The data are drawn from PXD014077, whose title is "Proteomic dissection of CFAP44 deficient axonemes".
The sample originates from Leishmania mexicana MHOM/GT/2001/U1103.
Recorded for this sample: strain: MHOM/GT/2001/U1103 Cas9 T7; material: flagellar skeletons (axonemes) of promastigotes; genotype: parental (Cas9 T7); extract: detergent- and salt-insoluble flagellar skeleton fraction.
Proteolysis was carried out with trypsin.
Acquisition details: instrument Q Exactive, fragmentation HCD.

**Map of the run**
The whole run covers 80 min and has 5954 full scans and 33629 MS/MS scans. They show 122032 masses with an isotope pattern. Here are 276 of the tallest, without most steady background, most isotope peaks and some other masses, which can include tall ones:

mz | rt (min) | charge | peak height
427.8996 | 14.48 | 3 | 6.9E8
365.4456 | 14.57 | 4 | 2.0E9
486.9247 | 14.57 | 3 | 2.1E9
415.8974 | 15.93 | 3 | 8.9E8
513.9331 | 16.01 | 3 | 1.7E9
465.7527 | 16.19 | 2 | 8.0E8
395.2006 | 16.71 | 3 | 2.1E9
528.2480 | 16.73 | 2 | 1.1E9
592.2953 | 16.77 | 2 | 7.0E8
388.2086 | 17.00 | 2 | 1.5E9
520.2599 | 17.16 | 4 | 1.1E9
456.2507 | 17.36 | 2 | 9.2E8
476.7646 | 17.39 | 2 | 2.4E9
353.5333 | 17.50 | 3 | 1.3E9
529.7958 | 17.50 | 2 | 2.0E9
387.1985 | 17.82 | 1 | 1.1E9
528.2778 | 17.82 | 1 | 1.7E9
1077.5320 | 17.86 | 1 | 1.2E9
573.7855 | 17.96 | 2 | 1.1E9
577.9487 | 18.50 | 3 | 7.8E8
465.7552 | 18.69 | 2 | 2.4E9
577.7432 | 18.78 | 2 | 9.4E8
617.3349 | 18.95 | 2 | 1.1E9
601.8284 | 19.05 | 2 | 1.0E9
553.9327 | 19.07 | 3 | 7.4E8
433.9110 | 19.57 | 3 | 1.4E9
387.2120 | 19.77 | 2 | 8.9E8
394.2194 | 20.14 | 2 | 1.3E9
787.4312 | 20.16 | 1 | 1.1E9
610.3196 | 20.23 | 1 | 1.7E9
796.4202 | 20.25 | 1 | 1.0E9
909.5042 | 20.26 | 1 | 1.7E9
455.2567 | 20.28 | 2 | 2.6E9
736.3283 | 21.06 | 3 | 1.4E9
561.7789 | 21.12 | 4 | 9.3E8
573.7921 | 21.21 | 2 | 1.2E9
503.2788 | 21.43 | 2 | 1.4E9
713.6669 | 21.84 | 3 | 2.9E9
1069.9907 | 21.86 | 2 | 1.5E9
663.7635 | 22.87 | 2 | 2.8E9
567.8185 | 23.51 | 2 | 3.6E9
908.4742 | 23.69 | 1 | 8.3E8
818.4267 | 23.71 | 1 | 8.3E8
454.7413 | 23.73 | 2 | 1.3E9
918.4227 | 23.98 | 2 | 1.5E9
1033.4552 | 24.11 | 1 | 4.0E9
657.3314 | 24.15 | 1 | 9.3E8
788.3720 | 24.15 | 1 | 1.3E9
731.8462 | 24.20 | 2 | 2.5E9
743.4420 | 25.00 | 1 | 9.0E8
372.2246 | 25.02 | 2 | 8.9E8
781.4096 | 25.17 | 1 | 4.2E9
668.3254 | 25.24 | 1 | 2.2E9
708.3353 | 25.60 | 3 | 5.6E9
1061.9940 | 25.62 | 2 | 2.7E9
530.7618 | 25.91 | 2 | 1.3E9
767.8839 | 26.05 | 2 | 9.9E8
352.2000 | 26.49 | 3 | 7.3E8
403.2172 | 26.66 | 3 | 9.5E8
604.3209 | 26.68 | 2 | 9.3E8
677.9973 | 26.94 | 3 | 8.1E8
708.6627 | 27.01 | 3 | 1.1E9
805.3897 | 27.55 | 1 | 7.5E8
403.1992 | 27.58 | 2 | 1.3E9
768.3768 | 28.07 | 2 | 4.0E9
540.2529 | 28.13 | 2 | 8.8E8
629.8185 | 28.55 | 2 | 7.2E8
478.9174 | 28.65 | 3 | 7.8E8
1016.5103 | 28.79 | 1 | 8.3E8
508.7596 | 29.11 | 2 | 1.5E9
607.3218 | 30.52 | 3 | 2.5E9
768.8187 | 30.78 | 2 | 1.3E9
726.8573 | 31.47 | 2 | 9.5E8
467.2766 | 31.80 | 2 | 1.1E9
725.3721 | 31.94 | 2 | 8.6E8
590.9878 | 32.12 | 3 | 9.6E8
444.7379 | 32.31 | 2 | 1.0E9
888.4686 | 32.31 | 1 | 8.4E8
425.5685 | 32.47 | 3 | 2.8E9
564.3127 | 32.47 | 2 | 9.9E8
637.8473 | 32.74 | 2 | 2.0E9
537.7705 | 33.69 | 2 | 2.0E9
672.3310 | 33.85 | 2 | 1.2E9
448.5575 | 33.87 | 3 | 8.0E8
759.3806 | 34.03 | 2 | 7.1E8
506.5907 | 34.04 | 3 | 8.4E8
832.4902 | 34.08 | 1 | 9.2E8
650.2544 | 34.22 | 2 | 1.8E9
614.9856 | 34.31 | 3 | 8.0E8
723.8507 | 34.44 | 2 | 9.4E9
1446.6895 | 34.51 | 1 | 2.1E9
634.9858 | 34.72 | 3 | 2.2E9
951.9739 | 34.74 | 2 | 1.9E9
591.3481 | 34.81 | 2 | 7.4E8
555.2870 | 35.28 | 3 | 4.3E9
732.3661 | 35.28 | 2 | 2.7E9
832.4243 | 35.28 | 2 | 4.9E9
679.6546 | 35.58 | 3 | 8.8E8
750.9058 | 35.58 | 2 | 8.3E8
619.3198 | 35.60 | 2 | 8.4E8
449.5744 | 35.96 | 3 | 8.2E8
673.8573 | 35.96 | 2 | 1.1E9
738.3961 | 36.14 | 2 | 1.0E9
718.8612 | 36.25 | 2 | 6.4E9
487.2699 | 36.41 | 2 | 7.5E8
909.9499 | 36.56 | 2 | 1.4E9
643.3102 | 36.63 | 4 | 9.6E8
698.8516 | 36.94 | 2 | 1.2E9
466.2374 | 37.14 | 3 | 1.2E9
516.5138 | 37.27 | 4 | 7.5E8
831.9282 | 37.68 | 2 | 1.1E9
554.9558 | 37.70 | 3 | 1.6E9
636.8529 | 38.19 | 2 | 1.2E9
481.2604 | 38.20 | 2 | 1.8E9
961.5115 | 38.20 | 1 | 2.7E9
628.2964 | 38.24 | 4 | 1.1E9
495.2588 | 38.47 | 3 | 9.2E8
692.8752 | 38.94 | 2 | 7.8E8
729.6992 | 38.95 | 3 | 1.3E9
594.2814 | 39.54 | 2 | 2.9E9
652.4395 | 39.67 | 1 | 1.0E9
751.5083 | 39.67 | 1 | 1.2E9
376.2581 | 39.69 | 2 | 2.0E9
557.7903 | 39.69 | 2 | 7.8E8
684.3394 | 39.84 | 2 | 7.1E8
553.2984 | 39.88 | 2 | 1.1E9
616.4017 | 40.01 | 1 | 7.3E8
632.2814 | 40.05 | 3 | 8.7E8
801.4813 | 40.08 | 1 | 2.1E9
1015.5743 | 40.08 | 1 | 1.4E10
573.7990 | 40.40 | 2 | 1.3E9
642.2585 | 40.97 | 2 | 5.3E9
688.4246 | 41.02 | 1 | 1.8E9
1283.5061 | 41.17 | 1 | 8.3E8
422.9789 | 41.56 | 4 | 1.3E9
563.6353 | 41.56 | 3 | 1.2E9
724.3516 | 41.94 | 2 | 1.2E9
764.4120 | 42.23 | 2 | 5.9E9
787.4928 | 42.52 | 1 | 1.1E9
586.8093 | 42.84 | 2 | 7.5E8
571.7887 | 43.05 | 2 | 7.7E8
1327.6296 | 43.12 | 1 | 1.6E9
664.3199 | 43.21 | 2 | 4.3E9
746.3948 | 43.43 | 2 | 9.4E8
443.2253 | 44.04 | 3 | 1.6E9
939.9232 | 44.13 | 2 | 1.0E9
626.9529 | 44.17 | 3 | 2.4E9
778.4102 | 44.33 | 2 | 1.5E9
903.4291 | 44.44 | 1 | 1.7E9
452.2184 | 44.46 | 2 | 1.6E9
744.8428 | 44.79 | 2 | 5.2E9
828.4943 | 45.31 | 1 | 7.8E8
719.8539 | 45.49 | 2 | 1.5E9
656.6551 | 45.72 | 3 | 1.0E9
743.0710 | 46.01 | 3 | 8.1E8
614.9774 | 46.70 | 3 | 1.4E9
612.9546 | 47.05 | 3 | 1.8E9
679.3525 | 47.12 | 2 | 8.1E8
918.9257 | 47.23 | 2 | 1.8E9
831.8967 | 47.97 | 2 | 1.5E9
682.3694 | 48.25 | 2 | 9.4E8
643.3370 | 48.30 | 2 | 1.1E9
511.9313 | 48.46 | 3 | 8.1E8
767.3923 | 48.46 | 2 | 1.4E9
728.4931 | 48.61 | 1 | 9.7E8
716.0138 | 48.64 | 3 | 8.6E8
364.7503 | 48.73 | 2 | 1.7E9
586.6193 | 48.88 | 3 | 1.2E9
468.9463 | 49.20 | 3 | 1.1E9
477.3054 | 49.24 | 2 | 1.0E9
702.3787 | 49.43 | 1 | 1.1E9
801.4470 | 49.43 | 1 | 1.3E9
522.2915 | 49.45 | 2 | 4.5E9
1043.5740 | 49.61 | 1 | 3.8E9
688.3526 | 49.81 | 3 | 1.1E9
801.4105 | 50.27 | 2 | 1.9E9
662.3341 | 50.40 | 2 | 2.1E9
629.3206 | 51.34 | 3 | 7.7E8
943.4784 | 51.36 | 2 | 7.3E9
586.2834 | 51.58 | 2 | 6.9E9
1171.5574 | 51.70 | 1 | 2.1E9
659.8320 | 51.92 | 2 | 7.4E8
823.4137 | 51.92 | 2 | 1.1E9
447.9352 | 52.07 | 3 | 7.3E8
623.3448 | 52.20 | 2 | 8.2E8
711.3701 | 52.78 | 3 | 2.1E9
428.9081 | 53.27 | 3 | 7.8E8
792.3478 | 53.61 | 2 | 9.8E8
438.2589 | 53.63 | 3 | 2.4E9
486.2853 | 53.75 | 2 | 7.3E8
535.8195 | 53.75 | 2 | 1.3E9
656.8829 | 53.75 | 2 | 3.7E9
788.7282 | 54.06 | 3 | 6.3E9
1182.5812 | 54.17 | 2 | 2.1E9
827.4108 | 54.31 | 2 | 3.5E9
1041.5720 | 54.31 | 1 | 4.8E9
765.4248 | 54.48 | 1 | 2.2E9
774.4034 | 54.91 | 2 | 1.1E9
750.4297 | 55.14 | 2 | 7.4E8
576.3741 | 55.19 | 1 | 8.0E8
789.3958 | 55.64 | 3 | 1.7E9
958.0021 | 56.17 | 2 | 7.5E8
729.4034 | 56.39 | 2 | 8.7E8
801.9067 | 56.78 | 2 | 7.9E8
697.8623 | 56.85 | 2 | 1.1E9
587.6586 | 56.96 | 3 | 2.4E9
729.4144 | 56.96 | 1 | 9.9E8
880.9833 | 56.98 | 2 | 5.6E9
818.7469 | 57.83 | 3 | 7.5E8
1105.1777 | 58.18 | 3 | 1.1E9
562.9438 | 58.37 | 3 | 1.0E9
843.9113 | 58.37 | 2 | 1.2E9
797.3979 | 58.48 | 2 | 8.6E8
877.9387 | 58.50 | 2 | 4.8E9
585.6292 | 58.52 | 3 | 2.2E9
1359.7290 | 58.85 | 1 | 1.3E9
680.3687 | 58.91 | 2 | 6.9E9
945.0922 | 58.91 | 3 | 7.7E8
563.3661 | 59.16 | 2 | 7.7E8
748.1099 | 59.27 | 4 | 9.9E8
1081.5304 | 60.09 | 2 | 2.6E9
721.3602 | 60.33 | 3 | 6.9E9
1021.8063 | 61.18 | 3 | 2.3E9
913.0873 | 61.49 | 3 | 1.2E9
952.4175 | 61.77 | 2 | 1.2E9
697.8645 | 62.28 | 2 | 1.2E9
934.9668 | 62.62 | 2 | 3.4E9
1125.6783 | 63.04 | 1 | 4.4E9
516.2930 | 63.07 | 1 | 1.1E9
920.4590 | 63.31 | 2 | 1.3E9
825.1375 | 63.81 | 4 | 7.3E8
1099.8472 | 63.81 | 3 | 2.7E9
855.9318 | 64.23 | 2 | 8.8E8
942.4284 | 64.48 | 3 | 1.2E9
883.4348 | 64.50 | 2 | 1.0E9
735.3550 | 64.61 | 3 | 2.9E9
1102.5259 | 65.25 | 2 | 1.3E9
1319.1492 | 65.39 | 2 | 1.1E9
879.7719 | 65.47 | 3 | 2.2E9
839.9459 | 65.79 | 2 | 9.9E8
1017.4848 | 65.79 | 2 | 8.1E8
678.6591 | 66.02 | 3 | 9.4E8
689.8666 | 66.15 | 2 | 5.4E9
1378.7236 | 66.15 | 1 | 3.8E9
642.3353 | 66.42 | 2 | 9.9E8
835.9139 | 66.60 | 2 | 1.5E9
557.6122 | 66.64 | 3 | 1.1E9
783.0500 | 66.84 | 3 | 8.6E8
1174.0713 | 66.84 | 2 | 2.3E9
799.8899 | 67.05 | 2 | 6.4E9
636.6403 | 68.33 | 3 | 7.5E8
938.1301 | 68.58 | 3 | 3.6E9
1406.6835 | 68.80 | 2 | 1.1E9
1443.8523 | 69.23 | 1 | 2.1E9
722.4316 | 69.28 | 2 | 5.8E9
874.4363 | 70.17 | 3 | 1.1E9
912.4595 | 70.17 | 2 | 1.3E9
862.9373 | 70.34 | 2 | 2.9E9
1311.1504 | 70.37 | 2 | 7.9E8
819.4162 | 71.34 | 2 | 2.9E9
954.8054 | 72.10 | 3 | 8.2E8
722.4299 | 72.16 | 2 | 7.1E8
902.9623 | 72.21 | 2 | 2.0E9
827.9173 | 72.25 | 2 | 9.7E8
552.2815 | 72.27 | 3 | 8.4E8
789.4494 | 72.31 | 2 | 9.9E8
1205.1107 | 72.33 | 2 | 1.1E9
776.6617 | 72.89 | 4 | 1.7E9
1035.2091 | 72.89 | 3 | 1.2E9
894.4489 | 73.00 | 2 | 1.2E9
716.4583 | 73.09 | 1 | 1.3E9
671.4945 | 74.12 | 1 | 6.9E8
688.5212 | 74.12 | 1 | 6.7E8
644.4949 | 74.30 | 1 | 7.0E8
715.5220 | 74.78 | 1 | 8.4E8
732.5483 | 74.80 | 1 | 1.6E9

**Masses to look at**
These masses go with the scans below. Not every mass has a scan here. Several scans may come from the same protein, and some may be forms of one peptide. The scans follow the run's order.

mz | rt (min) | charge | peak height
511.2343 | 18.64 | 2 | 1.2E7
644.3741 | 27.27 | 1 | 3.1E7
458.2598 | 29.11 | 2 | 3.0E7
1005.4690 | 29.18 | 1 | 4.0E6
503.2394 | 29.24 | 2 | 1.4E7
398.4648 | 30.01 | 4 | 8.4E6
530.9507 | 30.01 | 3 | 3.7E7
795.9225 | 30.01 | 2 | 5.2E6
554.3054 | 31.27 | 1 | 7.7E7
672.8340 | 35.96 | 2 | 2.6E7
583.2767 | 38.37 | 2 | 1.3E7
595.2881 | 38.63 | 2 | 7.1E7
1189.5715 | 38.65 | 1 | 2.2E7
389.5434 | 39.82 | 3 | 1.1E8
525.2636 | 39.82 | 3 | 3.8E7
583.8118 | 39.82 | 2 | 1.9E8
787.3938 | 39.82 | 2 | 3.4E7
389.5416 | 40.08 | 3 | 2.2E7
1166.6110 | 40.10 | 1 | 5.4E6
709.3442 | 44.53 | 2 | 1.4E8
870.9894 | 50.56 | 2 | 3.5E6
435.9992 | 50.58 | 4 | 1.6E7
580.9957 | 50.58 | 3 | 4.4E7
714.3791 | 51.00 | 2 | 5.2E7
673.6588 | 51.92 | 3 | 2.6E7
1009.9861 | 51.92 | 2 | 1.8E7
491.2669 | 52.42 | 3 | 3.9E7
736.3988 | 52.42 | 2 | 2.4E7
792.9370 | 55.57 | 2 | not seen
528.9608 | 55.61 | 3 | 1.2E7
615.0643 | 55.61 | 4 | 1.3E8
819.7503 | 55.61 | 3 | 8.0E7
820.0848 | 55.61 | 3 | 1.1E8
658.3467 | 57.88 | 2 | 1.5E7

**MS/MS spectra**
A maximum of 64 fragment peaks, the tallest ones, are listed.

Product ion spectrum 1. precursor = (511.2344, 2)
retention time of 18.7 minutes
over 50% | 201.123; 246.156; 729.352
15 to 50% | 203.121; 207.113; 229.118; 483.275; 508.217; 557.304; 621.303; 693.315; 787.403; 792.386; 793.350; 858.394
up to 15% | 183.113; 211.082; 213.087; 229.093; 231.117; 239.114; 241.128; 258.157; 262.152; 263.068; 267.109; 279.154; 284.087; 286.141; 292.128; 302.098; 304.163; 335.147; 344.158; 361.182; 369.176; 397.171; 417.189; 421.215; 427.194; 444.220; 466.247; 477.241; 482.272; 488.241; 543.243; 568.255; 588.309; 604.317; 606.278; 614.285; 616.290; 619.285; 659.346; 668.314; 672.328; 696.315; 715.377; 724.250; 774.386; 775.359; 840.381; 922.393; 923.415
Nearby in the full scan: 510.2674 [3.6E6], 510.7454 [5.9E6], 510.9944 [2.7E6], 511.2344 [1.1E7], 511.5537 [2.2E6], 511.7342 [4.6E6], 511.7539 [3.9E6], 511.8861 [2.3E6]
Peak assignments: 201.123 a(2), 229.118 b(2), 246.156 y(2), 284.087 int. EGD-H2O, 286.141 b(3), 302.098 int. EGD, 344.158 y(3)-NH3, 361.182 y(3), 444.220 y(4)-CH4SO, 508.217 y(4), 557.304 y(5)-CH4SO, 621.303 y(5), 672.328 y(6)-CH4SO, 729.352 y(7)-CH4SO, 793.350 y(7), 858.394 y(8)-CH4SO, 922.393 y(8)
Leading candidate: VEGDIM[+15.9949]DAR - 0.99

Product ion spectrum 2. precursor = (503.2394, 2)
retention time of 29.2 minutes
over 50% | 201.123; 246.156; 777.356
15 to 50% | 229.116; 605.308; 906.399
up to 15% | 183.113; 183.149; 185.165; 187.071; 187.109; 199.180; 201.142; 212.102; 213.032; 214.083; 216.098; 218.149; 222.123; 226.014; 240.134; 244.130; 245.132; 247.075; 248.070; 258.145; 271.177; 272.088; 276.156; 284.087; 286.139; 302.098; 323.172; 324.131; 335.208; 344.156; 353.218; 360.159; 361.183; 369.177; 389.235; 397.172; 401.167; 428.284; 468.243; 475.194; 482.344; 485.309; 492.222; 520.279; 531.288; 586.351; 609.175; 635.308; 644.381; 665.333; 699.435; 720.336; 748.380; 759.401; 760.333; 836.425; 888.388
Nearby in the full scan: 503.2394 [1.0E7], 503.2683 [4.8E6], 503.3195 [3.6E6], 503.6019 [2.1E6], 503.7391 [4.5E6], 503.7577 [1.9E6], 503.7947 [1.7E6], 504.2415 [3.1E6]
Relative to scan 1, this peptide measures about 15.99 Da lighter. The peaks in common include scan 1's b(2), b(3), y(2) and y(3). Moved by the same mass: that scan's y(4) to 492.222, y(5) to 605.308, y(7) to 777.356, y(8) to 906.399.
Peak assignments: 187.071 int. EG, 201.123 a(2), 229.116 b(2), 245.132 int. IM, 246.156 y(2), 247.075 int. MD, 258.145 a(3), 284.087 int. EGD-H2O, 286.139 b(3), 302.098 int. EGD, 344.156 y(3)-NH3, 360.159 int. DIM, 361.183 y(3), 401.167 b(4), 475.194 y(4)-NH3, 492.222 y(4), 605.308 y(5), 720.336 y(6), 760.333 y(7)-NH3, 777.356 y(7), 888.388 y(8)-H2O, 906.399 y(8)
Leading candidate: VEGDIMDAR - 0.99

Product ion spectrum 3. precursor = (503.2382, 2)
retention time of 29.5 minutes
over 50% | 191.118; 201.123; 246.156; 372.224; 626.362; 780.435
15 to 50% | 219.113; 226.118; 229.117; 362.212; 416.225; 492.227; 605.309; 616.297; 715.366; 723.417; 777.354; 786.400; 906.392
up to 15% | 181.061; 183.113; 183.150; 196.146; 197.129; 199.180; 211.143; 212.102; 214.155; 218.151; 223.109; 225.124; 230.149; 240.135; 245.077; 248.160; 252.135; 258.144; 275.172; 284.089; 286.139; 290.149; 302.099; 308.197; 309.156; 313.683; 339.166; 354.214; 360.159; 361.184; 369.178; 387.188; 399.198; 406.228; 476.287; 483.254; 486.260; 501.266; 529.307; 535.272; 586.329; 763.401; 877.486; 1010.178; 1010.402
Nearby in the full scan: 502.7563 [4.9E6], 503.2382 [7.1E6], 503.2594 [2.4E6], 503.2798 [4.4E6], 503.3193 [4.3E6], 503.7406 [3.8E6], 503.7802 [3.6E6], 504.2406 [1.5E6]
Same precursor as scan 2 and at about the same time. Shared peaks include that scan's b(2), b(3), y(2), y(3), y(4), y(5), y(7) and y(8).
Peak assignments: 201.123 a(2), 229.117 b(2), 246.156 y(2), 258.144 a(3), 284.089 int. EGD-H2O, 286.139 b(3), 302.099 int. EGD, 360.159 int. DIM, 361.184 y(3), 492.227 y(4), 605.309 y(5), 777.354 y(7), 906.392 y(8)
Leading candidate: VEGDIMDAR - 0.99
Looks chimeric with: AFAVDEPGAK, charge 2, m/z 502.76; its peaks: 218.151 y(2), 219.113 b(2), 275.172 y(3), 290.149 b(3), 372.224 y(4), 501.266 y(5), 616.297 y(6), 715.366 y(7), 786.400 y(8)

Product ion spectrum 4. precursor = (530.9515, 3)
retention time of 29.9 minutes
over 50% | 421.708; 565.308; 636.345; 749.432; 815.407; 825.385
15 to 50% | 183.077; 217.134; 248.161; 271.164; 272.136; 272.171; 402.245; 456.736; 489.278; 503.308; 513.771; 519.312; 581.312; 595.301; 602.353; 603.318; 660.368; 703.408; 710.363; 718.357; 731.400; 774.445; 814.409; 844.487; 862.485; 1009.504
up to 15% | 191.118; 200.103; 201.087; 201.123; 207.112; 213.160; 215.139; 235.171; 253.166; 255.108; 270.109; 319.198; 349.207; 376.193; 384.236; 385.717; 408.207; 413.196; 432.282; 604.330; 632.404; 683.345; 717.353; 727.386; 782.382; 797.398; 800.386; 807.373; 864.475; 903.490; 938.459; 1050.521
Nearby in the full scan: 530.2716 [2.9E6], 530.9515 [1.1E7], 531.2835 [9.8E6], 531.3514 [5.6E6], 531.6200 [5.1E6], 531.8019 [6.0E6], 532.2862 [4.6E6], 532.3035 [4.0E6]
Peak assignments: 253.166 b(2)-NH3, 271.164 b(4)^2, 272.136 y(2)-NH3, 384.236 y(3)-H2O, 402.245 y(3), 413.196 b(7)-NH3^2, 421.708 b(7)^2, 513.771 b(9)^2, 565.308 y(4), 581.312 b(5)-NH3, 595.301 b(10)^2, 636.345 y(5), 710.363 b(6)-NH3, 727.386 b(6), 749.432 y(6), 825.385 b(7)-NH3, 938.459 b(8)-NH3, 1009.504 b(9)-NH3, 1050.521 y(9)
Leading candidate: LRRDGEDIAYLNR - 0.99

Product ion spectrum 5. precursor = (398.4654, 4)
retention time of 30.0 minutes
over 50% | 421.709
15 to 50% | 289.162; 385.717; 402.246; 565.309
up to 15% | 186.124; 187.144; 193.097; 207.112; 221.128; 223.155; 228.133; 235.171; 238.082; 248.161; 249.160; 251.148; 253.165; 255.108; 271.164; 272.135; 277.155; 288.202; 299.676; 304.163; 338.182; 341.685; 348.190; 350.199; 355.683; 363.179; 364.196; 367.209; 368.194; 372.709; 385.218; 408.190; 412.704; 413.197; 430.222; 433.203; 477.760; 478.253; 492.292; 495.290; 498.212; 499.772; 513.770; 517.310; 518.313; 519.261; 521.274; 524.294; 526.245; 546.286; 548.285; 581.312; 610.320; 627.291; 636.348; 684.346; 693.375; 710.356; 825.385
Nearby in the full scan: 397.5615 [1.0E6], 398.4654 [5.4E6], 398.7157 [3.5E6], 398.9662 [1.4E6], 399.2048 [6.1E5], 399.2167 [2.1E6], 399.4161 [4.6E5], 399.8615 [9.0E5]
Same neutral mass as scan 4, at another charge and at about the same time. Shared peaks include that scan's b(4)^2, b(7)^2, b(9)^2, y(3), y(4) and y(5).
Peak assignments: 228.133 int. LN, 249.160 int. YL-CO, 253.165 b(2)-NH3, 271.164 b(4)^2, 272.135 y(2)-NH3, 277.155 int. YL, 289.162 y(2), 299.676 b(5)^2, 348.190 int. IAY, 355.683 b(6)-NH3^2, 364.196 b(6)^2, 385.218 y(3)-NH3, 402.246 y(3), 412.704 b(7)-H2O^2, 413.197 b(7)-NH3^2, 421.709 b(7)^2, 478.253 b(8)^2, 513.770 b(9)^2, 524.294 b(4)-NH3, 548.285 y(4)-NH3, 565.309 y(4), 581.312 b(5)-NH3, 636.348 y(5), 710.356 b(6)-NH3, 825.385 b(7)-NH3
Leading candidate: LRRDGEDIAYLNR - 0.99

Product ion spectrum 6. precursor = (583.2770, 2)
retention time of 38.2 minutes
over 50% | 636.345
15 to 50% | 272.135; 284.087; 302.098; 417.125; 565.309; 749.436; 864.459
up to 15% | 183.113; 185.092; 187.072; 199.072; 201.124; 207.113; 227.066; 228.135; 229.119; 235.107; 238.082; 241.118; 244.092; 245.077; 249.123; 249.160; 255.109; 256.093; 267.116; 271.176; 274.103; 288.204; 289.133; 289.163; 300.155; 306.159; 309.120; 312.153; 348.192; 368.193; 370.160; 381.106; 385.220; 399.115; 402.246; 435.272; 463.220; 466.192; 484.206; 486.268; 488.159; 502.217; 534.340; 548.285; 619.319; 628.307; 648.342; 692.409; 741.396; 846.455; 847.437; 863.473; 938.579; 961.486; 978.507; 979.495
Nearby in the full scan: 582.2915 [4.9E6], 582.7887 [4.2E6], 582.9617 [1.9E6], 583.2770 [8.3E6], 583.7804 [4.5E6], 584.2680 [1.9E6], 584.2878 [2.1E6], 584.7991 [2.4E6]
Against scan 5, the neutral mass is about 425.29 Da lighter. Recurring here: scan 5's y(2), y(3), y(4) and y(5).
Peak assignments: 187.072 int. GE, 201.124 int. DI-CO, 207.113 int. AY-CO, 227.066 int. ED-H2O, 228.135 int. LN, 229.119 int. DI, 235.107 int. AY, 245.077 int. ED, 272.135 y(2)-NH3, 274.103 a(3), 284.087 b(3)-H2O, 289.163 y(2), 300.155 int. DIA, 302.098 b(3), 348.192 int. IAY, 385.220 y(3)-NH3, 399.115 b(4)-H2O, 402.246 y(3), 417.125 b(4), 463.220 int. DIAY, 548.285 y(4)-NH3, 565.309 y(4), 619.319 y(5)-NH3, 636.345 y(5), 749.436 y(6), 846.455 y(7)-H2O, 847.437 y(7)-NH3, 864.459 y(7)
Leading candidate: DGEDIAYLNR - 0.99

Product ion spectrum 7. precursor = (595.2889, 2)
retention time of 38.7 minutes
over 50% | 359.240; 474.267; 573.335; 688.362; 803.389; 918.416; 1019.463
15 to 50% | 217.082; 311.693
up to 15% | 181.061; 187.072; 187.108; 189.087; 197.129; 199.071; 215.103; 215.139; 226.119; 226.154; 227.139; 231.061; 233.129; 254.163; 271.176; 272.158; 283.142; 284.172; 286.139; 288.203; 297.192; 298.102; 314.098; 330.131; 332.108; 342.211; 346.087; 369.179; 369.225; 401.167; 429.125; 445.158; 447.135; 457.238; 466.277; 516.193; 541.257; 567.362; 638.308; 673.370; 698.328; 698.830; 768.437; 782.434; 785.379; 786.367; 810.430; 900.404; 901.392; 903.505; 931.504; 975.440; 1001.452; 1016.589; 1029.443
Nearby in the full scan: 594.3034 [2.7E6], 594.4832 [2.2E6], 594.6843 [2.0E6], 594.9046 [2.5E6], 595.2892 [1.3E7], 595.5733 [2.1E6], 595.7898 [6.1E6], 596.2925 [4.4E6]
Peak assignments: 187.072 int. DA, 187.108 int. DV-CO, 189.087 int. TD-CO, 197.129 int. LT-H2O, 199.071 int. TD-H2O, 215.103 int. DV, 215.139 int. LT, 217.082 int. TD, 231.061 int. DD, 271.176 y(2)-NH3, 272.158 b(3), 286.139 int. VDA, 288.203 y(2), 314.098 int. TDD-H2O, 330.131 int. DDV, 332.108 int. TDD, 342.211 y(3)-NH3, 346.087 int. DDD, 359.240 y(3), 369.179 b(4)-H2O, 401.167 int. DVDA, 445.158 int. DDDV, 447.135 int. TDDD, 457.238 y(4)-NH3, 474.267 y(4), 573.335 y(5), 688.362 y(6), 785.379 y(7)-H2O, 786.367 y(7)-NH3, 803.389 y(7), 900.404 y(8)-H2O, 901.392 y(8)-NH3, 918.416 y(8), 1001.452 y(9)-H2O, 1019.463 y(9)
Leading candidate: GLTDDDVDALR - 0.99

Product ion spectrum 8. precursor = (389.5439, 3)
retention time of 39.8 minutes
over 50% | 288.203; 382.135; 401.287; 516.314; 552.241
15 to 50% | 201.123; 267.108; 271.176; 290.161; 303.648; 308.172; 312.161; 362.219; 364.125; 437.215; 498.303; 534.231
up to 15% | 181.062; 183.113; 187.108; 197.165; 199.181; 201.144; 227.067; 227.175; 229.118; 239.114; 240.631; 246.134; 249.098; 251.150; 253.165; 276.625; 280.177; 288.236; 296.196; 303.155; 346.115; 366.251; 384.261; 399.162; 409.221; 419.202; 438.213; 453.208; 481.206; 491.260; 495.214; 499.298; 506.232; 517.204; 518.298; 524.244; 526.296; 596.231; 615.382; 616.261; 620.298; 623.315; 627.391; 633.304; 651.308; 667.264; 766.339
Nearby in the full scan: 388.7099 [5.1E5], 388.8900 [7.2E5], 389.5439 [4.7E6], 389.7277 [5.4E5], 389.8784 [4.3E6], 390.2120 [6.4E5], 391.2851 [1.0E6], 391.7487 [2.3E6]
Peak assignments: 199.181 int. LL-CO, 201.123 int. DL-CO, 201.144 y(3)^2, 227.175 int. LL, 229.118 int. DL, 239.114 int. HE-CO, 249.098 int. HE-H2O, 251.150 int. LH, 267.108 int. HE, 271.176 y(2)-NH3, 276.625 b(5)^2, 280.177 a(3), 288.203 y(2), 290.161 b(3)-H2O, 308.172 b(3), 364.125 int. HED-H2O, 382.135 int. HED, 384.261 y(3)-NH3, 401.287 y(3), 409.221 a(4), 419.202 b(4)-H2O, 437.215 b(4), 481.206 int. HEDV, 498.303 y(4)-H2O, 516.314 y(4), 524.244 a(5), 534.231 b(5)-H2O, 552.241 b(5), 615.382 y(5), 623.315 a(6), 633.304 b(6)-H2O, 651.308 b(6), 766.339 b(7)
Leading candidate: GLHEDVDLLR - 0.99

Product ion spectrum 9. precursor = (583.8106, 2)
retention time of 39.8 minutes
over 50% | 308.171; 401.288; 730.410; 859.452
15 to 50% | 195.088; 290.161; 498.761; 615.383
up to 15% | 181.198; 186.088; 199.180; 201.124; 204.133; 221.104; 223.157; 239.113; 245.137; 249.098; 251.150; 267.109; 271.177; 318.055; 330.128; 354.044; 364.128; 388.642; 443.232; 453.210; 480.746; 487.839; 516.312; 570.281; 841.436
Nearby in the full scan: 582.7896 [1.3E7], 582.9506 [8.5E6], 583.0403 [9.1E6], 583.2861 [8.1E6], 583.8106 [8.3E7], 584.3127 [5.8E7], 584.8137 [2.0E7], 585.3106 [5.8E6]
The same neutral mass as scan 8, at another charge and at about the same time. Recurring here: scan 8's b(3), y(3), y(4) and y(5).
Peak assignments: 223.157 int. LH-CO, 239.113 int. HE-CO, 249.098 int. HE-H2O, 251.150 int. LH, 267.109 int. HE, 271.177 y(2)-NH3, 290.161 b(3)-H2O, 308.171 b(3), 330.128 int. DVD, 401.288 y(3), 498.761 y(8)^2, 516.312 y(4), 615.383 y(5), 730.410 y(6), 841.436 y(7)-H2O, 859.452 y(7)
Leading candidate: GLHEDVDLLR - 0.99

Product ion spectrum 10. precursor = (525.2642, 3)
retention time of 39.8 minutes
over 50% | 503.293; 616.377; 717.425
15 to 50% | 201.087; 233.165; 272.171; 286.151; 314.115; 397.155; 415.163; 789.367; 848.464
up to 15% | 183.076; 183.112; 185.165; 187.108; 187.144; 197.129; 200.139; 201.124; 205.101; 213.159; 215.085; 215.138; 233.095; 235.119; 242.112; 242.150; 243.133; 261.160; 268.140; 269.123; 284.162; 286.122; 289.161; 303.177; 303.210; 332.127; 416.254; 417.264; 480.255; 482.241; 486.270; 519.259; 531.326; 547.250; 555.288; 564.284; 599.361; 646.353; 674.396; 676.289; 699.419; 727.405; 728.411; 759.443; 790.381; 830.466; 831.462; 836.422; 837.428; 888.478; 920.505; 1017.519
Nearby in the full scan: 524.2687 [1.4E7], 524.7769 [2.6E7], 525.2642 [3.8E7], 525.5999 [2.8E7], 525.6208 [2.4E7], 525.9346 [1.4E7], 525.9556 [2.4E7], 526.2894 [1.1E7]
Peak assignments: 200.139 y(3)-NH3^2, 303.210 y(2), 519.259 precursor-H2O^3, 531.326 y(4), 564.284 y(9)-H2O^2, 646.353 y(5), 759.443 y(6), 888.478 y(7), 1017.519 y(8)
Leading candidate: SNQVQEELDDLKR - 0.90
Looks chimeric with: EAMTLSLQR, charge 2, m/z 524.78; its peaks: 201.087 b(2), 303.177 y(2), 332.127 b(3), 503.293 y(4), 616.377 y(5), 717.425 y(6), 848.464 y(7)

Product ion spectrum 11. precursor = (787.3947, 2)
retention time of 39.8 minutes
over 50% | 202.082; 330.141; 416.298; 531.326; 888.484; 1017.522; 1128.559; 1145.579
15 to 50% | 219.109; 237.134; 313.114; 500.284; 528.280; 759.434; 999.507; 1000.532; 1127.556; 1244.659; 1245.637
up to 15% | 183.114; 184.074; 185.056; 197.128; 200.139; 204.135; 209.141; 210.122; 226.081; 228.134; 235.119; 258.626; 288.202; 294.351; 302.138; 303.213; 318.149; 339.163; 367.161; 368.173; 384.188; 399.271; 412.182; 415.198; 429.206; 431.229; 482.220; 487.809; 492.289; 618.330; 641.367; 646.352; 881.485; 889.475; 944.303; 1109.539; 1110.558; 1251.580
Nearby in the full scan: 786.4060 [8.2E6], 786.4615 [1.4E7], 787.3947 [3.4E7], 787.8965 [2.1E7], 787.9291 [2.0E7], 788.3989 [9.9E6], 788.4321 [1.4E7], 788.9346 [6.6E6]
Same neutral mass as scan 10, in a different charge state and at about the same time. The peaks in common include that scan's y(2), y(4), y(5), y(6), y(7) and y(8).
Peak assignments: 184.074 b(2)-H2O, 185.056 b(2)-NH3, 200.139 int. QV-CO, 202.082 b(2), 228.134 int. QV, 303.213 y(2), 313.114 b(3)-NH3, 330.141 b(3), 399.271 y(3)-NH3, 412.182 b(4)-NH3, 416.298 y(3), 429.206 b(4), 531.326 y(4), 646.352 y(5), 759.434 y(6), 888.484 y(7), 999.507 y(8)-H2O, 1017.522 y(8), 1128.559 y(9)-NH3, 1145.579 y(9), 1244.659 y(10)
Leading candidate: SNQVQEELDDLKR - 0.99

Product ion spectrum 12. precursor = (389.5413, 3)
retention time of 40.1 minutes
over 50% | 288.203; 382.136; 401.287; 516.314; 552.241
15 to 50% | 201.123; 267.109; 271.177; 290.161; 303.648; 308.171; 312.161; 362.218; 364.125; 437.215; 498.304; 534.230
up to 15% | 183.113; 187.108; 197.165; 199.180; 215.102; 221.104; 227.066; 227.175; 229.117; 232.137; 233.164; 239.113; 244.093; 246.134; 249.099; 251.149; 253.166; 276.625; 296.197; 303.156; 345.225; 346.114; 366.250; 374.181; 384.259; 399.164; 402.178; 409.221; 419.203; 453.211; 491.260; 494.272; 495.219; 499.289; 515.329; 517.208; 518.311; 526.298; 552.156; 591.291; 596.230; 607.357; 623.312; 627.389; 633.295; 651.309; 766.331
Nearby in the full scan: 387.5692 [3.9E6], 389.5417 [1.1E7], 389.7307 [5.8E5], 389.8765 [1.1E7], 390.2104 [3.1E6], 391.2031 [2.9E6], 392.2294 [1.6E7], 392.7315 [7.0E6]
Same neutral mass as scan 9, at another charge and at about the same time. Shared peaks include that scan's b(3), y(3) and y(4).
Peak assignments: 187.108 int. DV-CO, 199.180 int. LL-CO, 201.123 int. DL-CO, 215.102 int. DV, 227.175 int. LL, 229.117 int. DL, 239.113 int. HE-CO, 249.099 int. HE-H2O, 251.149 int. LH, 267.109 int. HE, 271.177 y(2)-NH3, 276.625 b(5)^2, 288.203 y(2), 290.161 b(3)-H2O, 308.171 b(3), 364.125 int. HED-H2O, 382.136 int. HED, 384.259 y(3)-NH3, 401.287 y(3), 409.221 a(4), 419.203 b(4)-H2O, 437.215 b(4), 495.219 int. LHED, 498.304 y(4)-H2O, 499.289 y(4)-NH3, 516.314 y(4), 534.230 b(5)-H2O, 552.241 b(5), 623.312 a(6), 633.295 b(6)-H2O, 651.309 b(6), 766.331 b(7)
Leading candidate: GLHEDVDLLR - 0.90

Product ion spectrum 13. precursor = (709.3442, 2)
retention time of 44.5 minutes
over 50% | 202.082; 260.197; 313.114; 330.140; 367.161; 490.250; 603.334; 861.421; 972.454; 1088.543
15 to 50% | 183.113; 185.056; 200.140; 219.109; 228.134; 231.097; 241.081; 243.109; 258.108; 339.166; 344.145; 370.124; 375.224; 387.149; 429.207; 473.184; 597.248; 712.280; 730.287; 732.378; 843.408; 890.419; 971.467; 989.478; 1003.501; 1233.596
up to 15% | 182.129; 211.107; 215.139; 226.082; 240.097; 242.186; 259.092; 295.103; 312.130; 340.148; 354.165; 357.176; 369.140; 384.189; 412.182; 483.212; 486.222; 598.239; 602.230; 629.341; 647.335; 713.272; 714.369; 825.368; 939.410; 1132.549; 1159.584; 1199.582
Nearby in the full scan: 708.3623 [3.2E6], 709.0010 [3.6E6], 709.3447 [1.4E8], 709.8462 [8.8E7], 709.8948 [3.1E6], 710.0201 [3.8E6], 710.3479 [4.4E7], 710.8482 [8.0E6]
Compared with scan 10, this peptide measures about 156.10 Da lighter. Shifted by that mass: that scan's y(4) to 375.224 (y(3) here), y(5) to 490.250 (y(4) here), y(6) to 603.334 (y(5) here), y(7) to 732.378 (y(6) here), y(8) to 861.421 (y(7) here).
Peak assignments: 185.056 b(2)-NH3, 200.140 int. QV-CO, 202.082 b(2), 228.134 int. QV, 231.097 int. EE-CO, 240.097 int. QE-H2O, 241.081 int. EE-H2O, 242.186 y(2)-H2O, 243.109 int. NQ, 258.108 int. QE, 259.092 int. EE, 260.197 y(2), 312.130 b(3)-H2O, 313.114 b(3)-NH3, 330.140 b(3), 339.166 int. VQE-H2O, 344.145 int. LDD, 357.176 int. VQE, 369.140 int. QEE-H2O, 375.224 y(3), 387.149 int. QEE, 412.182 b(4)-NH3, 429.207 b(4), 473.184 int. ELDD, 486.222 int. VQEE, 490.250 y(4), 603.334 y(5), 714.369 y(6)-H2O, 732.378 y(6), 843.408 y(7)-H2O, 861.421 y(7), 971.467 y(8)-H2O, 972.454 y(8)-NH3, 989.478 y(8), 1088.543 y(9), 1199.582 y(10)-NH3
Leading candidate: SNQVQEELDDLK - 0.99

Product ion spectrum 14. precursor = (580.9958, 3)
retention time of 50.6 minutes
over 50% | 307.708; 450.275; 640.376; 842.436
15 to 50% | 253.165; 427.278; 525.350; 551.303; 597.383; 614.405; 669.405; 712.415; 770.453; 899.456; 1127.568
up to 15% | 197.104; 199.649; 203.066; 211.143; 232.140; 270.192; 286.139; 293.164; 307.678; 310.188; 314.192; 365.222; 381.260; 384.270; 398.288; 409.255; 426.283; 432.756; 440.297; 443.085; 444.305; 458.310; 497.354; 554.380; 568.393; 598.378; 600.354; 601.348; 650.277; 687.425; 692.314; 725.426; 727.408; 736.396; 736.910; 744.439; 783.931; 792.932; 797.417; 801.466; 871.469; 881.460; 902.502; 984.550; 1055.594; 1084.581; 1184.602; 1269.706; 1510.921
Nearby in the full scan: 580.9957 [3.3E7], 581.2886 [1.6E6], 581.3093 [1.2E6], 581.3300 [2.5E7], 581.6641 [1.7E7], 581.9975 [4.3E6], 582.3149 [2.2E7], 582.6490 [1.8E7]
Peak assignments: 203.066 int. DS, 253.165 b(2)-NH3, 270.192 b(2), 286.139 int. DGL, 307.708 y(5)^2, 310.188 b(3)-NH3, 314.192 y(2)-NH3, 365.222 y(6)^2, 398.288 a(4), 409.255 b(4)-NH3, 426.283 b(4), 427.278 y(3)-NH3, 440.297 int. GLLR, 444.305 y(3), 450.275 y(8)^2, 497.354 a(5), 525.350 b(5), 551.303 y(10)^2, 597.383 y(5)-NH3, 614.405 y(5), 640.376 b(6), 712.415 y(6)-NH3, 727.408 b(7), 736.396 y(14)^2, 783.931 b(15)^2, 842.436 b(8), 899.456 b(9), 1084.581 y(10)-NH3, 1127.568 b(11)
Leading candidate: LRGVVDSDGLDGLLRR - 0.99

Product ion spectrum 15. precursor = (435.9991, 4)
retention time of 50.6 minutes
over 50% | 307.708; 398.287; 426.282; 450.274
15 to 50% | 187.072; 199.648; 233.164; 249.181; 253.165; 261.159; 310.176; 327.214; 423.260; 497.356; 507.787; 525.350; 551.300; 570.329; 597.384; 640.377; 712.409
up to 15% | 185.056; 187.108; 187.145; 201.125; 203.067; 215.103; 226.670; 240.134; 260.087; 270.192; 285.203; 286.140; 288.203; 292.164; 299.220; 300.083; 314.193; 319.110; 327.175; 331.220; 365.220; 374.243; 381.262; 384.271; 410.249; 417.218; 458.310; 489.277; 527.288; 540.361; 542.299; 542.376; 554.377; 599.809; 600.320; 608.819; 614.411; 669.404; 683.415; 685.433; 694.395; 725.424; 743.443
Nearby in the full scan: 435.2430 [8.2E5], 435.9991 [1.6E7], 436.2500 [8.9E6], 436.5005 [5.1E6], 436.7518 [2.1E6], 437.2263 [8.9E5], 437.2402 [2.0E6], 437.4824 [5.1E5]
The same neutral mass as scan 14, at another charge and at about the same time. Shared peaks include scan 14's b(4), b(5), b(6), y(5), y(5)^2, y(6)^2, y(8)^2 and y(10)^2.
Peak assignments: 185.056 int. DS-H2O, 187.108 int. VD-CO, 203.067 int. DS, 215.103 int. VD, 253.165 b(2)-NH3, 260.087 int. SDG, 270.192 b(2), 286.140 int. DGL, 299.220 a(3), 307.708 y(5)^2, 314.193 y(2)-NH3, 327.214 b(3), 331.220 y(2), 365.220 y(6)^2, 398.287 a(4), 426.282 b(4), 450.274 y(8)^2, 497.356 a(5), 507.787 y(9)^2, 525.350 b(5), 540.361 y(4)-NH3, 542.299 y(10)-H2O^2, 551.300 y(10)^2, 597.384 y(5)-NH3, 599.809 y(11)-H2O^2, 608.819 y(11)^2, 614.411 y(5), 640.377 b(6), 712.409 y(6)-NH3
Leading candidate: LRGVVDSDGLDGLLRR - 0.99

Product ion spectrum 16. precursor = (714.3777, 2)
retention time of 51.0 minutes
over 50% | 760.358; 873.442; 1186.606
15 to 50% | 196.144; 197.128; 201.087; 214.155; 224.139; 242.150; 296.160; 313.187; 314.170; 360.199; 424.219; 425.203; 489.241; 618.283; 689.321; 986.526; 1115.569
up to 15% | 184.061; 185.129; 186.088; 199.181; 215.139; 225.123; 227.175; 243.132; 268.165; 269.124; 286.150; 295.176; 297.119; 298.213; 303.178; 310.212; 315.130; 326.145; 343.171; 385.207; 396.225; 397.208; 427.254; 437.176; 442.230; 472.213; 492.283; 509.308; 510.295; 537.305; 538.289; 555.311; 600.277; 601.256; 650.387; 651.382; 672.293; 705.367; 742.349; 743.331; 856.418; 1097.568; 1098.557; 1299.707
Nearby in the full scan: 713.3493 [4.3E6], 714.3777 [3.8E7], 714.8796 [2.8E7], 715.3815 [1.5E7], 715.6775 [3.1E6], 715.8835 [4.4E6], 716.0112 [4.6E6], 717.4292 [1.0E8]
Peak assignments: 185.129 int. LA, 186.088 int. GQ, 199.181 int. LL-CO, 201.087 int. AE, 214.155 a(2), 215.139 int. EL-CO, 224.139 b(2)-H2O, 225.123 b(2)-NH3, 227.175 int. LL, 242.150 b(2), 243.132 int. EL, 286.150 y(2)-NH3, 295.176 b(3)-H2O, 296.160 b(3)-NH3, 297.119 int. EGQ-H2O, 298.213 int. LLA, 303.178 y(2), 313.187 b(3), 314.170 int. LAE, 315.130 int. EGQ, 343.171 y(3)-NH3, 360.199 y(3), 385.207 int. LAAE, 424.219 b(4)-H2O, 425.203 b(4)-NH3, 427.254 int. LAEL, 442.230 b(4), 472.213 y(4)-NH3, 489.241 y(4), 537.305 b(5)-H2O, 538.289 b(5)-NH3, 555.311 b(5), 600.277 y(5)-H2O, 601.256 y(5)-NH3, 618.283 y(5), 650.387 b(6)-H2O, 672.293 y(6)-NH3, 689.321 y(6), 705.367 precursor-H2O^2, 742.349 y(7)-H2O, 743.331 y(7)-NH3, 760.358 y(7), 856.418 y(8)-NH3, 873.442 y(8), 986.526 y(9), 1115.569 y(10), 1186.606 y(11)
Leading candidate: QLAELLAAEEGQR - 0.99

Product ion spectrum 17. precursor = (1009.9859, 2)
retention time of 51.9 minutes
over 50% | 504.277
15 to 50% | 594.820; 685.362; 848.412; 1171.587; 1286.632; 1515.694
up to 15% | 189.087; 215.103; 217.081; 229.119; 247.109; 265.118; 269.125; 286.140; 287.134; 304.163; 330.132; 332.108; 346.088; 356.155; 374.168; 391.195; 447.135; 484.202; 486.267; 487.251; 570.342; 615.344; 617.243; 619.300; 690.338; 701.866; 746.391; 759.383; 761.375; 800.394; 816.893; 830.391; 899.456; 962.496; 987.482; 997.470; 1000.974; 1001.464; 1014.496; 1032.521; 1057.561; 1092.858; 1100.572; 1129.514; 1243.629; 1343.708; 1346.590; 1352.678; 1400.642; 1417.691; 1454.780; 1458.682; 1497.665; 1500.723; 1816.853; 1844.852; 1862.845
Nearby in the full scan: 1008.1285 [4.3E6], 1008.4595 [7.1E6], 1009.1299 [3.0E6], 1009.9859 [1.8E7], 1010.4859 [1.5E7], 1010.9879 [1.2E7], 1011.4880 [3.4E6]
Peak assignments: 189.087 int. TD-CO, 215.103 int. DV, 217.081 int. TD, 229.119 int. DL, 286.140 int. VDA, 287.134 y(2)-NH3, 304.163 y(2), 330.132 int. DDV, 332.108 int. TDD, 346.088 int. DDD, 374.168 y(3)-NH3, 391.195 y(3), 447.135 int. TDDD, 484.202 b(5)-H2O, 486.267 y(4)-H2O, 487.251 y(4)-NH3, 504.277 y(4), 594.820 y(11)^2, 617.243 b(6), 619.300 y(5), 690.338 y(6), 701.866 y(13)^2, 759.383 y(14)^2, 761.375 y(7), 816.893 y(15)^2, 830.391 y(8)-H2O, 848.412 y(8), 987.482 y(9)-NH3, 1000.974 precursor-H2O^2, 1001.464 precursor-NH3^2, 1100.572 y(10)-NH3, 1286.632 y(12)-NH3, 1497.665 b(15)-H2O, 1500.723 y(14)-NH3, 1515.694 b(15), 1816.853 a(18), 1844.852 b(18)
Leading candidate: GLTDDDVDALRSAADLSER - 0.99

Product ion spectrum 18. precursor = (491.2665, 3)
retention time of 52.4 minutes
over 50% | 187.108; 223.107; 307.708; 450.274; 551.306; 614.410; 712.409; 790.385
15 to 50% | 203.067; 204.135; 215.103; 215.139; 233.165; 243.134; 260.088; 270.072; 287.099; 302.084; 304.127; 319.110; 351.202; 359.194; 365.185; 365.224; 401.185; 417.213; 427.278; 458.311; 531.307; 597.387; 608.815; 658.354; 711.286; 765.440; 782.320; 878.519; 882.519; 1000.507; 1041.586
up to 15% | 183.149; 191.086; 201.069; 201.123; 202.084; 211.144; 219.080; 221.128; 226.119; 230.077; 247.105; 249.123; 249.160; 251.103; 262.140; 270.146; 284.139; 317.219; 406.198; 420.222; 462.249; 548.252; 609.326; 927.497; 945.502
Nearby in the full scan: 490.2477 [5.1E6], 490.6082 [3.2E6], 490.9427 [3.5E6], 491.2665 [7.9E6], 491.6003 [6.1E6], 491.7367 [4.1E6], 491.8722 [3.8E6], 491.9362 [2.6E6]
Against scan 14, this peptide measures about 269.19 Da lighter. The peaks in common include scan 14's y(5), y(5)^2, y(6)^2, y(8)^2 and y(10)^2.
Peak assignments: 260.088 int. SDG, 307.708 y(5)^2, 365.224 y(6)^2, 427.278 y(3)-NH3, 450.274 y(8)^2, 551.306 y(10)^2, 597.387 y(5)-NH3, 608.815 y(11)^2, 614.410 y(5), 658.354 y(12)^2, 712.409 y(6)-NH3, 882.519 y(8)-NH3
Leading candidate: GVVDSDGLDGLLRR - 0.90

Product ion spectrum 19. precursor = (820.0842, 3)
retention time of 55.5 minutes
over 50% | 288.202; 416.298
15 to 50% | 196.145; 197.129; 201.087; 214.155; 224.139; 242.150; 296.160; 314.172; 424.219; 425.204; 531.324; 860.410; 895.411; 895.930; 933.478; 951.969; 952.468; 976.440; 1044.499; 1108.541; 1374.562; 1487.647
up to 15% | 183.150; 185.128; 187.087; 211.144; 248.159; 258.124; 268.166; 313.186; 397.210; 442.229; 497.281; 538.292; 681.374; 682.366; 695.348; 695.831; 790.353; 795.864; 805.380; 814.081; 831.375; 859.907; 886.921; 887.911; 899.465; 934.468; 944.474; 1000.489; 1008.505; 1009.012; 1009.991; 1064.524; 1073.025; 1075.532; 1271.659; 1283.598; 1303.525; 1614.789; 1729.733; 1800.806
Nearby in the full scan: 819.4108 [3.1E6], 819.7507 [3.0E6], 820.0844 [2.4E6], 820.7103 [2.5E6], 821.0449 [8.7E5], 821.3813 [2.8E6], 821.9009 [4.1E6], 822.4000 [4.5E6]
Peak assignments: 185.128 int. LA, 201.087 int. AE, 214.155 a(2), 224.139 b(2)-H2O, 242.150 b(2), 296.160 b(3)-NH3, 313.186 b(3), 314.172 int. LAE, 416.298 y(3), 424.219 b(4)-H2O, 425.204 b(4)-NH3, 442.229 b(4), 531.324 y(4), 538.292 b(5)-NH3, 695.348 y(11)^2, 814.081 precursor-NH3^3, 859.907 y(14)^2, 860.410 y(14)^2 iso1, 886.921 y(15)-NH3^2, 933.478 y(7), 951.969 y(16)^2, 952.468 y(16)^2 iso1, 1008.505 y(17)^2, 1009.012 y(17)^2 iso1, 1064.524 y(18)-NH3^2, 1073.025 y(18)^2, 1108.541 y(19)^2
Leading candidate: QLAELLAAEEGQRDWTDDIRK picked at isotope +1 - 0.99

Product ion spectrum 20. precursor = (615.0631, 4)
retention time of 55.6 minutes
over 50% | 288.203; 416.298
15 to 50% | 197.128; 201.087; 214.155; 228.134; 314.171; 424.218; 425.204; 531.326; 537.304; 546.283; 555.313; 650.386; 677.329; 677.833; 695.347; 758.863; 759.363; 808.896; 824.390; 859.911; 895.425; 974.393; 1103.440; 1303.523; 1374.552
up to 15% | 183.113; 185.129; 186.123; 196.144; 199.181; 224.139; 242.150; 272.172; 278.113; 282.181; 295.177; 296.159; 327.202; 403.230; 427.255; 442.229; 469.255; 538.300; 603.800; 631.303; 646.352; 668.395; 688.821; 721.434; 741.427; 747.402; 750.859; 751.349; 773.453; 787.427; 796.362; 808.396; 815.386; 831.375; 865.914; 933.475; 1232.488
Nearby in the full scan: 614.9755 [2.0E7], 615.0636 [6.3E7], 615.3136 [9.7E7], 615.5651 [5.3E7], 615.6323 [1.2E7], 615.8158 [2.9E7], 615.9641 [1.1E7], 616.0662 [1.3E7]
Against scan 16, this peptide measures about 1029.48 Da heavier. The peaks in common include scan 16's b(2), b(4) and b(5).
Peak assignments: 185.129 int. LA, 201.087 int. AE, 214.155 a(2), 224.139 b(2)-H2O, 242.150 b(2), 295.177 b(3)-H2O, 296.159 b(3)-NH3, 314.171 int. LAE, 416.298 y(3), 424.218 b(4)-H2O, 425.204 b(4)-NH3, 427.255 int. LAEL, 442.229 b(4), 531.326 y(4), 537.304 b(5)-H2O, 555.313 b(5), 646.352 y(5), 650.386 b(6)-H2O, 668.395 b(6), 695.347 y(11)^2, 747.402 y(6), 750.859 y(12)-H2O^2, 751.349 y(12)-NH3^2, 815.386 y(13)-H2O^2, 824.390 y(13)^2, 859.911 y(14)^2, 895.425 y(15)^2, 933.475 y(7)
Leading candidate: QLAELLAAEEGQRDWTDDIRK - 0.99

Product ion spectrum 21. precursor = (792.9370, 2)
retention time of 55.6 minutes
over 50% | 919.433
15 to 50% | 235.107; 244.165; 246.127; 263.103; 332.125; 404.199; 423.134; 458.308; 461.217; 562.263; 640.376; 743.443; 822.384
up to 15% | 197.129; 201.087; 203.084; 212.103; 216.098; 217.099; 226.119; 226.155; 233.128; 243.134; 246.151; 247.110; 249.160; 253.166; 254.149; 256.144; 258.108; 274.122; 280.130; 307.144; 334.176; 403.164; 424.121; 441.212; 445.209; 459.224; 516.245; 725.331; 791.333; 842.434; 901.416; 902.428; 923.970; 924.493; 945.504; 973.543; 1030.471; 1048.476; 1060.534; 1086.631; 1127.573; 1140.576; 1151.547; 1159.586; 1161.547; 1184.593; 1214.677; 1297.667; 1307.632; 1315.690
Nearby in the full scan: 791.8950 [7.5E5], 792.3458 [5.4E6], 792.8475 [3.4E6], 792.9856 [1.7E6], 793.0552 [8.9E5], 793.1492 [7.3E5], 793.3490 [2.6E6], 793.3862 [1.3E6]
Against scan 14, the neutral mass is about 156.11 Da lighter. Shared peaks include scan 14's b(6), b(8) and b(11). Shifted by that mass: scan 14's y(5) to 458.308 (y(4) here).
Peak assignments: 253.166 b(2)-NH3, 458.308 y(4), 640.376 b(6), 743.443 y(7), 842.434 b(8), 945.504 y(9), 1060.534 y(10), 1127.573 b(11), 1159.586 y(11), 1184.593 b(12), 1297.667 b(13), 1315.690 y(13)
Leading candidate: LRGVVDSDGLDGLLR - 0.99

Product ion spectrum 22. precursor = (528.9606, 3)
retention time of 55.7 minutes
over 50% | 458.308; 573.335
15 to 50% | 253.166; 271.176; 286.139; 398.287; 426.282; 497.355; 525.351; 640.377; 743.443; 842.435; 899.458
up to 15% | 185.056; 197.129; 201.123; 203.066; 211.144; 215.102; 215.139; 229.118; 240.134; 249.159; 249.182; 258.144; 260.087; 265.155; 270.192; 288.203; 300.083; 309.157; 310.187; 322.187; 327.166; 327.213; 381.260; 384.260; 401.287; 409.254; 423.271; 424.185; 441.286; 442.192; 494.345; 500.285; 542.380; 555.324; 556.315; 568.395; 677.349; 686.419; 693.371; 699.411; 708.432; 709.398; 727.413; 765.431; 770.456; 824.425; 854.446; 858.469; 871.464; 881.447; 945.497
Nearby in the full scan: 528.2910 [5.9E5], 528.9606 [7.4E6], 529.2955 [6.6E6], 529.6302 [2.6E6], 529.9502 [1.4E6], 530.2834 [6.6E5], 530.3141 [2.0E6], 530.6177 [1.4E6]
Same neutral mass as scan 21, in a different charge state and at about the same time. The peaks in common include that scan's b(6), b(8), y(4), y(7) and y(9).
Peak assignments: 185.056 int. DS-H2O, 201.123 int. LD-CO, 203.066 int. DS, 215.102 int. VD, 229.118 int. LD, 253.166 b(2)-NH3, 260.087 int. SDG, 270.192 b(2), 271.176 y(2)-NH3, 286.139 int. DGL, 288.203 y(2), 310.187 b(3)-NH3, 327.213 b(3), 384.260 y(3)-NH3, 398.287 a(4), 401.287 y(3), 409.254 b(4)-NH3, 426.282 b(4), 441.286 y(4)-NH3, 458.308 y(4), 497.355 a(5), 525.351 b(5), 555.324 y(5)-H2O, 573.335 y(5), 640.377 b(6), 686.419 y(6), 699.411 a(7), 709.398 b(7)-H2O, 727.413 b(7), 743.443 y(7), 824.425 b(8)-H2O, 842.435 b(8), 858.469 y(8), 871.464 a(9), 881.447 b(9)-H2O, 899.458 b(9), 945.497 y(9)
Leading candidate: LRGVVDSDGLDGLLR - 0.99

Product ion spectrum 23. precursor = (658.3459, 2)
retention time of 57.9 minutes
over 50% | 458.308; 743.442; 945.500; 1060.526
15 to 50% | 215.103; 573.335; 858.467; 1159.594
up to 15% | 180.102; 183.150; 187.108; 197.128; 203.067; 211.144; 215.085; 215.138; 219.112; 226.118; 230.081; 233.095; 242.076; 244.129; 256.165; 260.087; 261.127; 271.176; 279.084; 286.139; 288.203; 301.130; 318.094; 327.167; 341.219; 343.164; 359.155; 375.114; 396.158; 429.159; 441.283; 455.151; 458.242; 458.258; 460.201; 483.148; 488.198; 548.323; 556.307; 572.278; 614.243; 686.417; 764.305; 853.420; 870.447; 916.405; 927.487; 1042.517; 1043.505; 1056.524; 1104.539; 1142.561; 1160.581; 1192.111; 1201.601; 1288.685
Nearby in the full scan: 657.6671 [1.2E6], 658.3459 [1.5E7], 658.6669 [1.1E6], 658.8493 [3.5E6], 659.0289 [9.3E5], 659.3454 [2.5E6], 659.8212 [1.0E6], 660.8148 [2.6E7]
Compared with scan 21, the neutral mass is about 269.18 Da lighter. Shared peaks include scan 21's y(4), y(7), y(9), y(10) and y(11).
Peak assignments: 187.108 int. VD-CO, 203.067 int. DS, 215.103 int. VD, 242.076 int. SDG-H2O, 256.165 b(3), 260.087 int. SDG, 271.176 y(2)-NH3, 286.139 int. DGL, 288.203 y(2), 318.094 int. DSD, 343.164 int. GLDG, 375.114 int. DSDG, 441.283 y(4)-NH3, 458.308 y(4), 556.307 y(5)-NH3, 573.335 y(5), 686.417 y(6), 743.442 y(7), 858.467 y(8), 927.487 y(9)-H2O, 945.500 y(9), 1042.517 y(10)-H2O, 1043.505 y(10)-NH3, 1060.526 y(10), 1142.561 y(11)-NH3, 1159.594 y(11)
Leading candidate: GVVDSDGLDGLLR - 0.99

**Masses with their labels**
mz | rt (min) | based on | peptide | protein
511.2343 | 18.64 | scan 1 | VEGDIM[+15.9949]DAR | Uncharacterized protein (E9APW9)
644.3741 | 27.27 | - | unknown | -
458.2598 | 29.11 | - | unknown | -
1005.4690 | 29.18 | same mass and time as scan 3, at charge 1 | VEGDIMDAR | Uncharacterized protein (E9APW9)
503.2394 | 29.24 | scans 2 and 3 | VEGDIMDAR | Uncharacterized protein (E9APW9)
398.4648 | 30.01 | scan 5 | LRRDGEDIAYLNR | Uncharacterized protein (E9APW9)
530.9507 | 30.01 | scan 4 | LRRDGEDIAYLNR | Uncharacterized protein (E9APW9)
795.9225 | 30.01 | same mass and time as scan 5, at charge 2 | LRRDGEDIAYLNR | Uncharacterized protein (E9APW9)
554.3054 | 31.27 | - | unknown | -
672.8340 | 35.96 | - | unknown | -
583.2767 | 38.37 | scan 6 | DGEDIAYLNR | Uncharacterized protein (E9APW9)
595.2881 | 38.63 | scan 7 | GLTDDDVDALR | Uncharacterized protein (E9APW9)
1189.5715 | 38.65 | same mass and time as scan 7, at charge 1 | GLTDDDVDALR | Uncharacterized protein (E9APW9)
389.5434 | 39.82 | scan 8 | GLHEDVDLLR | Uncharacterized protein (E9APW9)
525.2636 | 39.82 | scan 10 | SNQVQEELDDLKR | Uncharacterized protein (E9APW9)
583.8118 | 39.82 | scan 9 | GLHEDVDLLR | Uncharacterized protein (E9APW9)
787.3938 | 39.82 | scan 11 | SNQVQEELDDLKR | Uncharacterized protein (E9APW9)
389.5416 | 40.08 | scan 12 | GLHEDVDLLR | Uncharacterized protein (E9APW9)
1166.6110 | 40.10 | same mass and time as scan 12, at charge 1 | GLHEDVDLLR | Uncharacterized protein (E9APW9)
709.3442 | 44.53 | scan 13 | SNQVQEELDDLK | Uncharacterized protein (E9APW9)
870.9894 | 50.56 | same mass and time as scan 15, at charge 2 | LRGVVDSDGLDGLLRR | Uncharacterized protein (E9APW9)
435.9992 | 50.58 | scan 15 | LRGVVDSDGLDGLLRR | Uncharacterized protein (E9APW9)
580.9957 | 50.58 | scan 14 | LRGVVDSDGLDGLLRR | Uncharacterized protein (E9APW9)
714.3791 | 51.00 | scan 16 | QLAELLAAEEGQR | Uncharacterized protein (E9APW9)
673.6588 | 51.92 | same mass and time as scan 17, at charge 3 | GLTDDDVDALRSAADLSER | Uncharacterized protein (E9APW9)
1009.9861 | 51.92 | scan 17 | GLTDDDVDALRSAADLSER | Uncharacterized protein (E9APW9)
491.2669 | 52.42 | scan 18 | GVVDSDGLDGLLRR | Uncharacterized protein (E9APW9)
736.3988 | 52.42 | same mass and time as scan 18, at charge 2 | GVVDSDGLDGLLRR | Uncharacterized protein (E9APW9)
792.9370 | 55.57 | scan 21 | LRGVVDSDGLDGLLR | Uncharacterized protein (E9APW9)
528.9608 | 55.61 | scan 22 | LRGVVDSDGLDGLLR | Uncharacterized protein (E9APW9)
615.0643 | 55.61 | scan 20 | QLAELLAAEEGQRDWTDDIRK | Uncharacterized protein (E9APW9)
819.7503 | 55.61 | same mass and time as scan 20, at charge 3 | QLAELLAAEEGQRDWTDDIRK | Uncharacterized protein (E9APW9)
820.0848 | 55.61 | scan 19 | QLAELLAAEEGQRDWTDDIRK picked at isotope +1 | Uncharacterized protein (E9APW9)
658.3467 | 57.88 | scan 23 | GVVDSDGLDGLLR | Uncharacterized protein (E9APW9)

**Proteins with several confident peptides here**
- Scans 1, 2, 3, 4, 5, 6, 7, 8, 9, 10, 11, 12, 13, 14, 15, 16, 17, 18, 19, 20, 21, 22 and 23: 14 peptides of Uncharacterized protein (LMXM_14_1220, E9APW9). These scans cover residues 388-400, 411-420, 433-448, 452-460, 467-479, 486-504 and 562-582 of its 935 residues.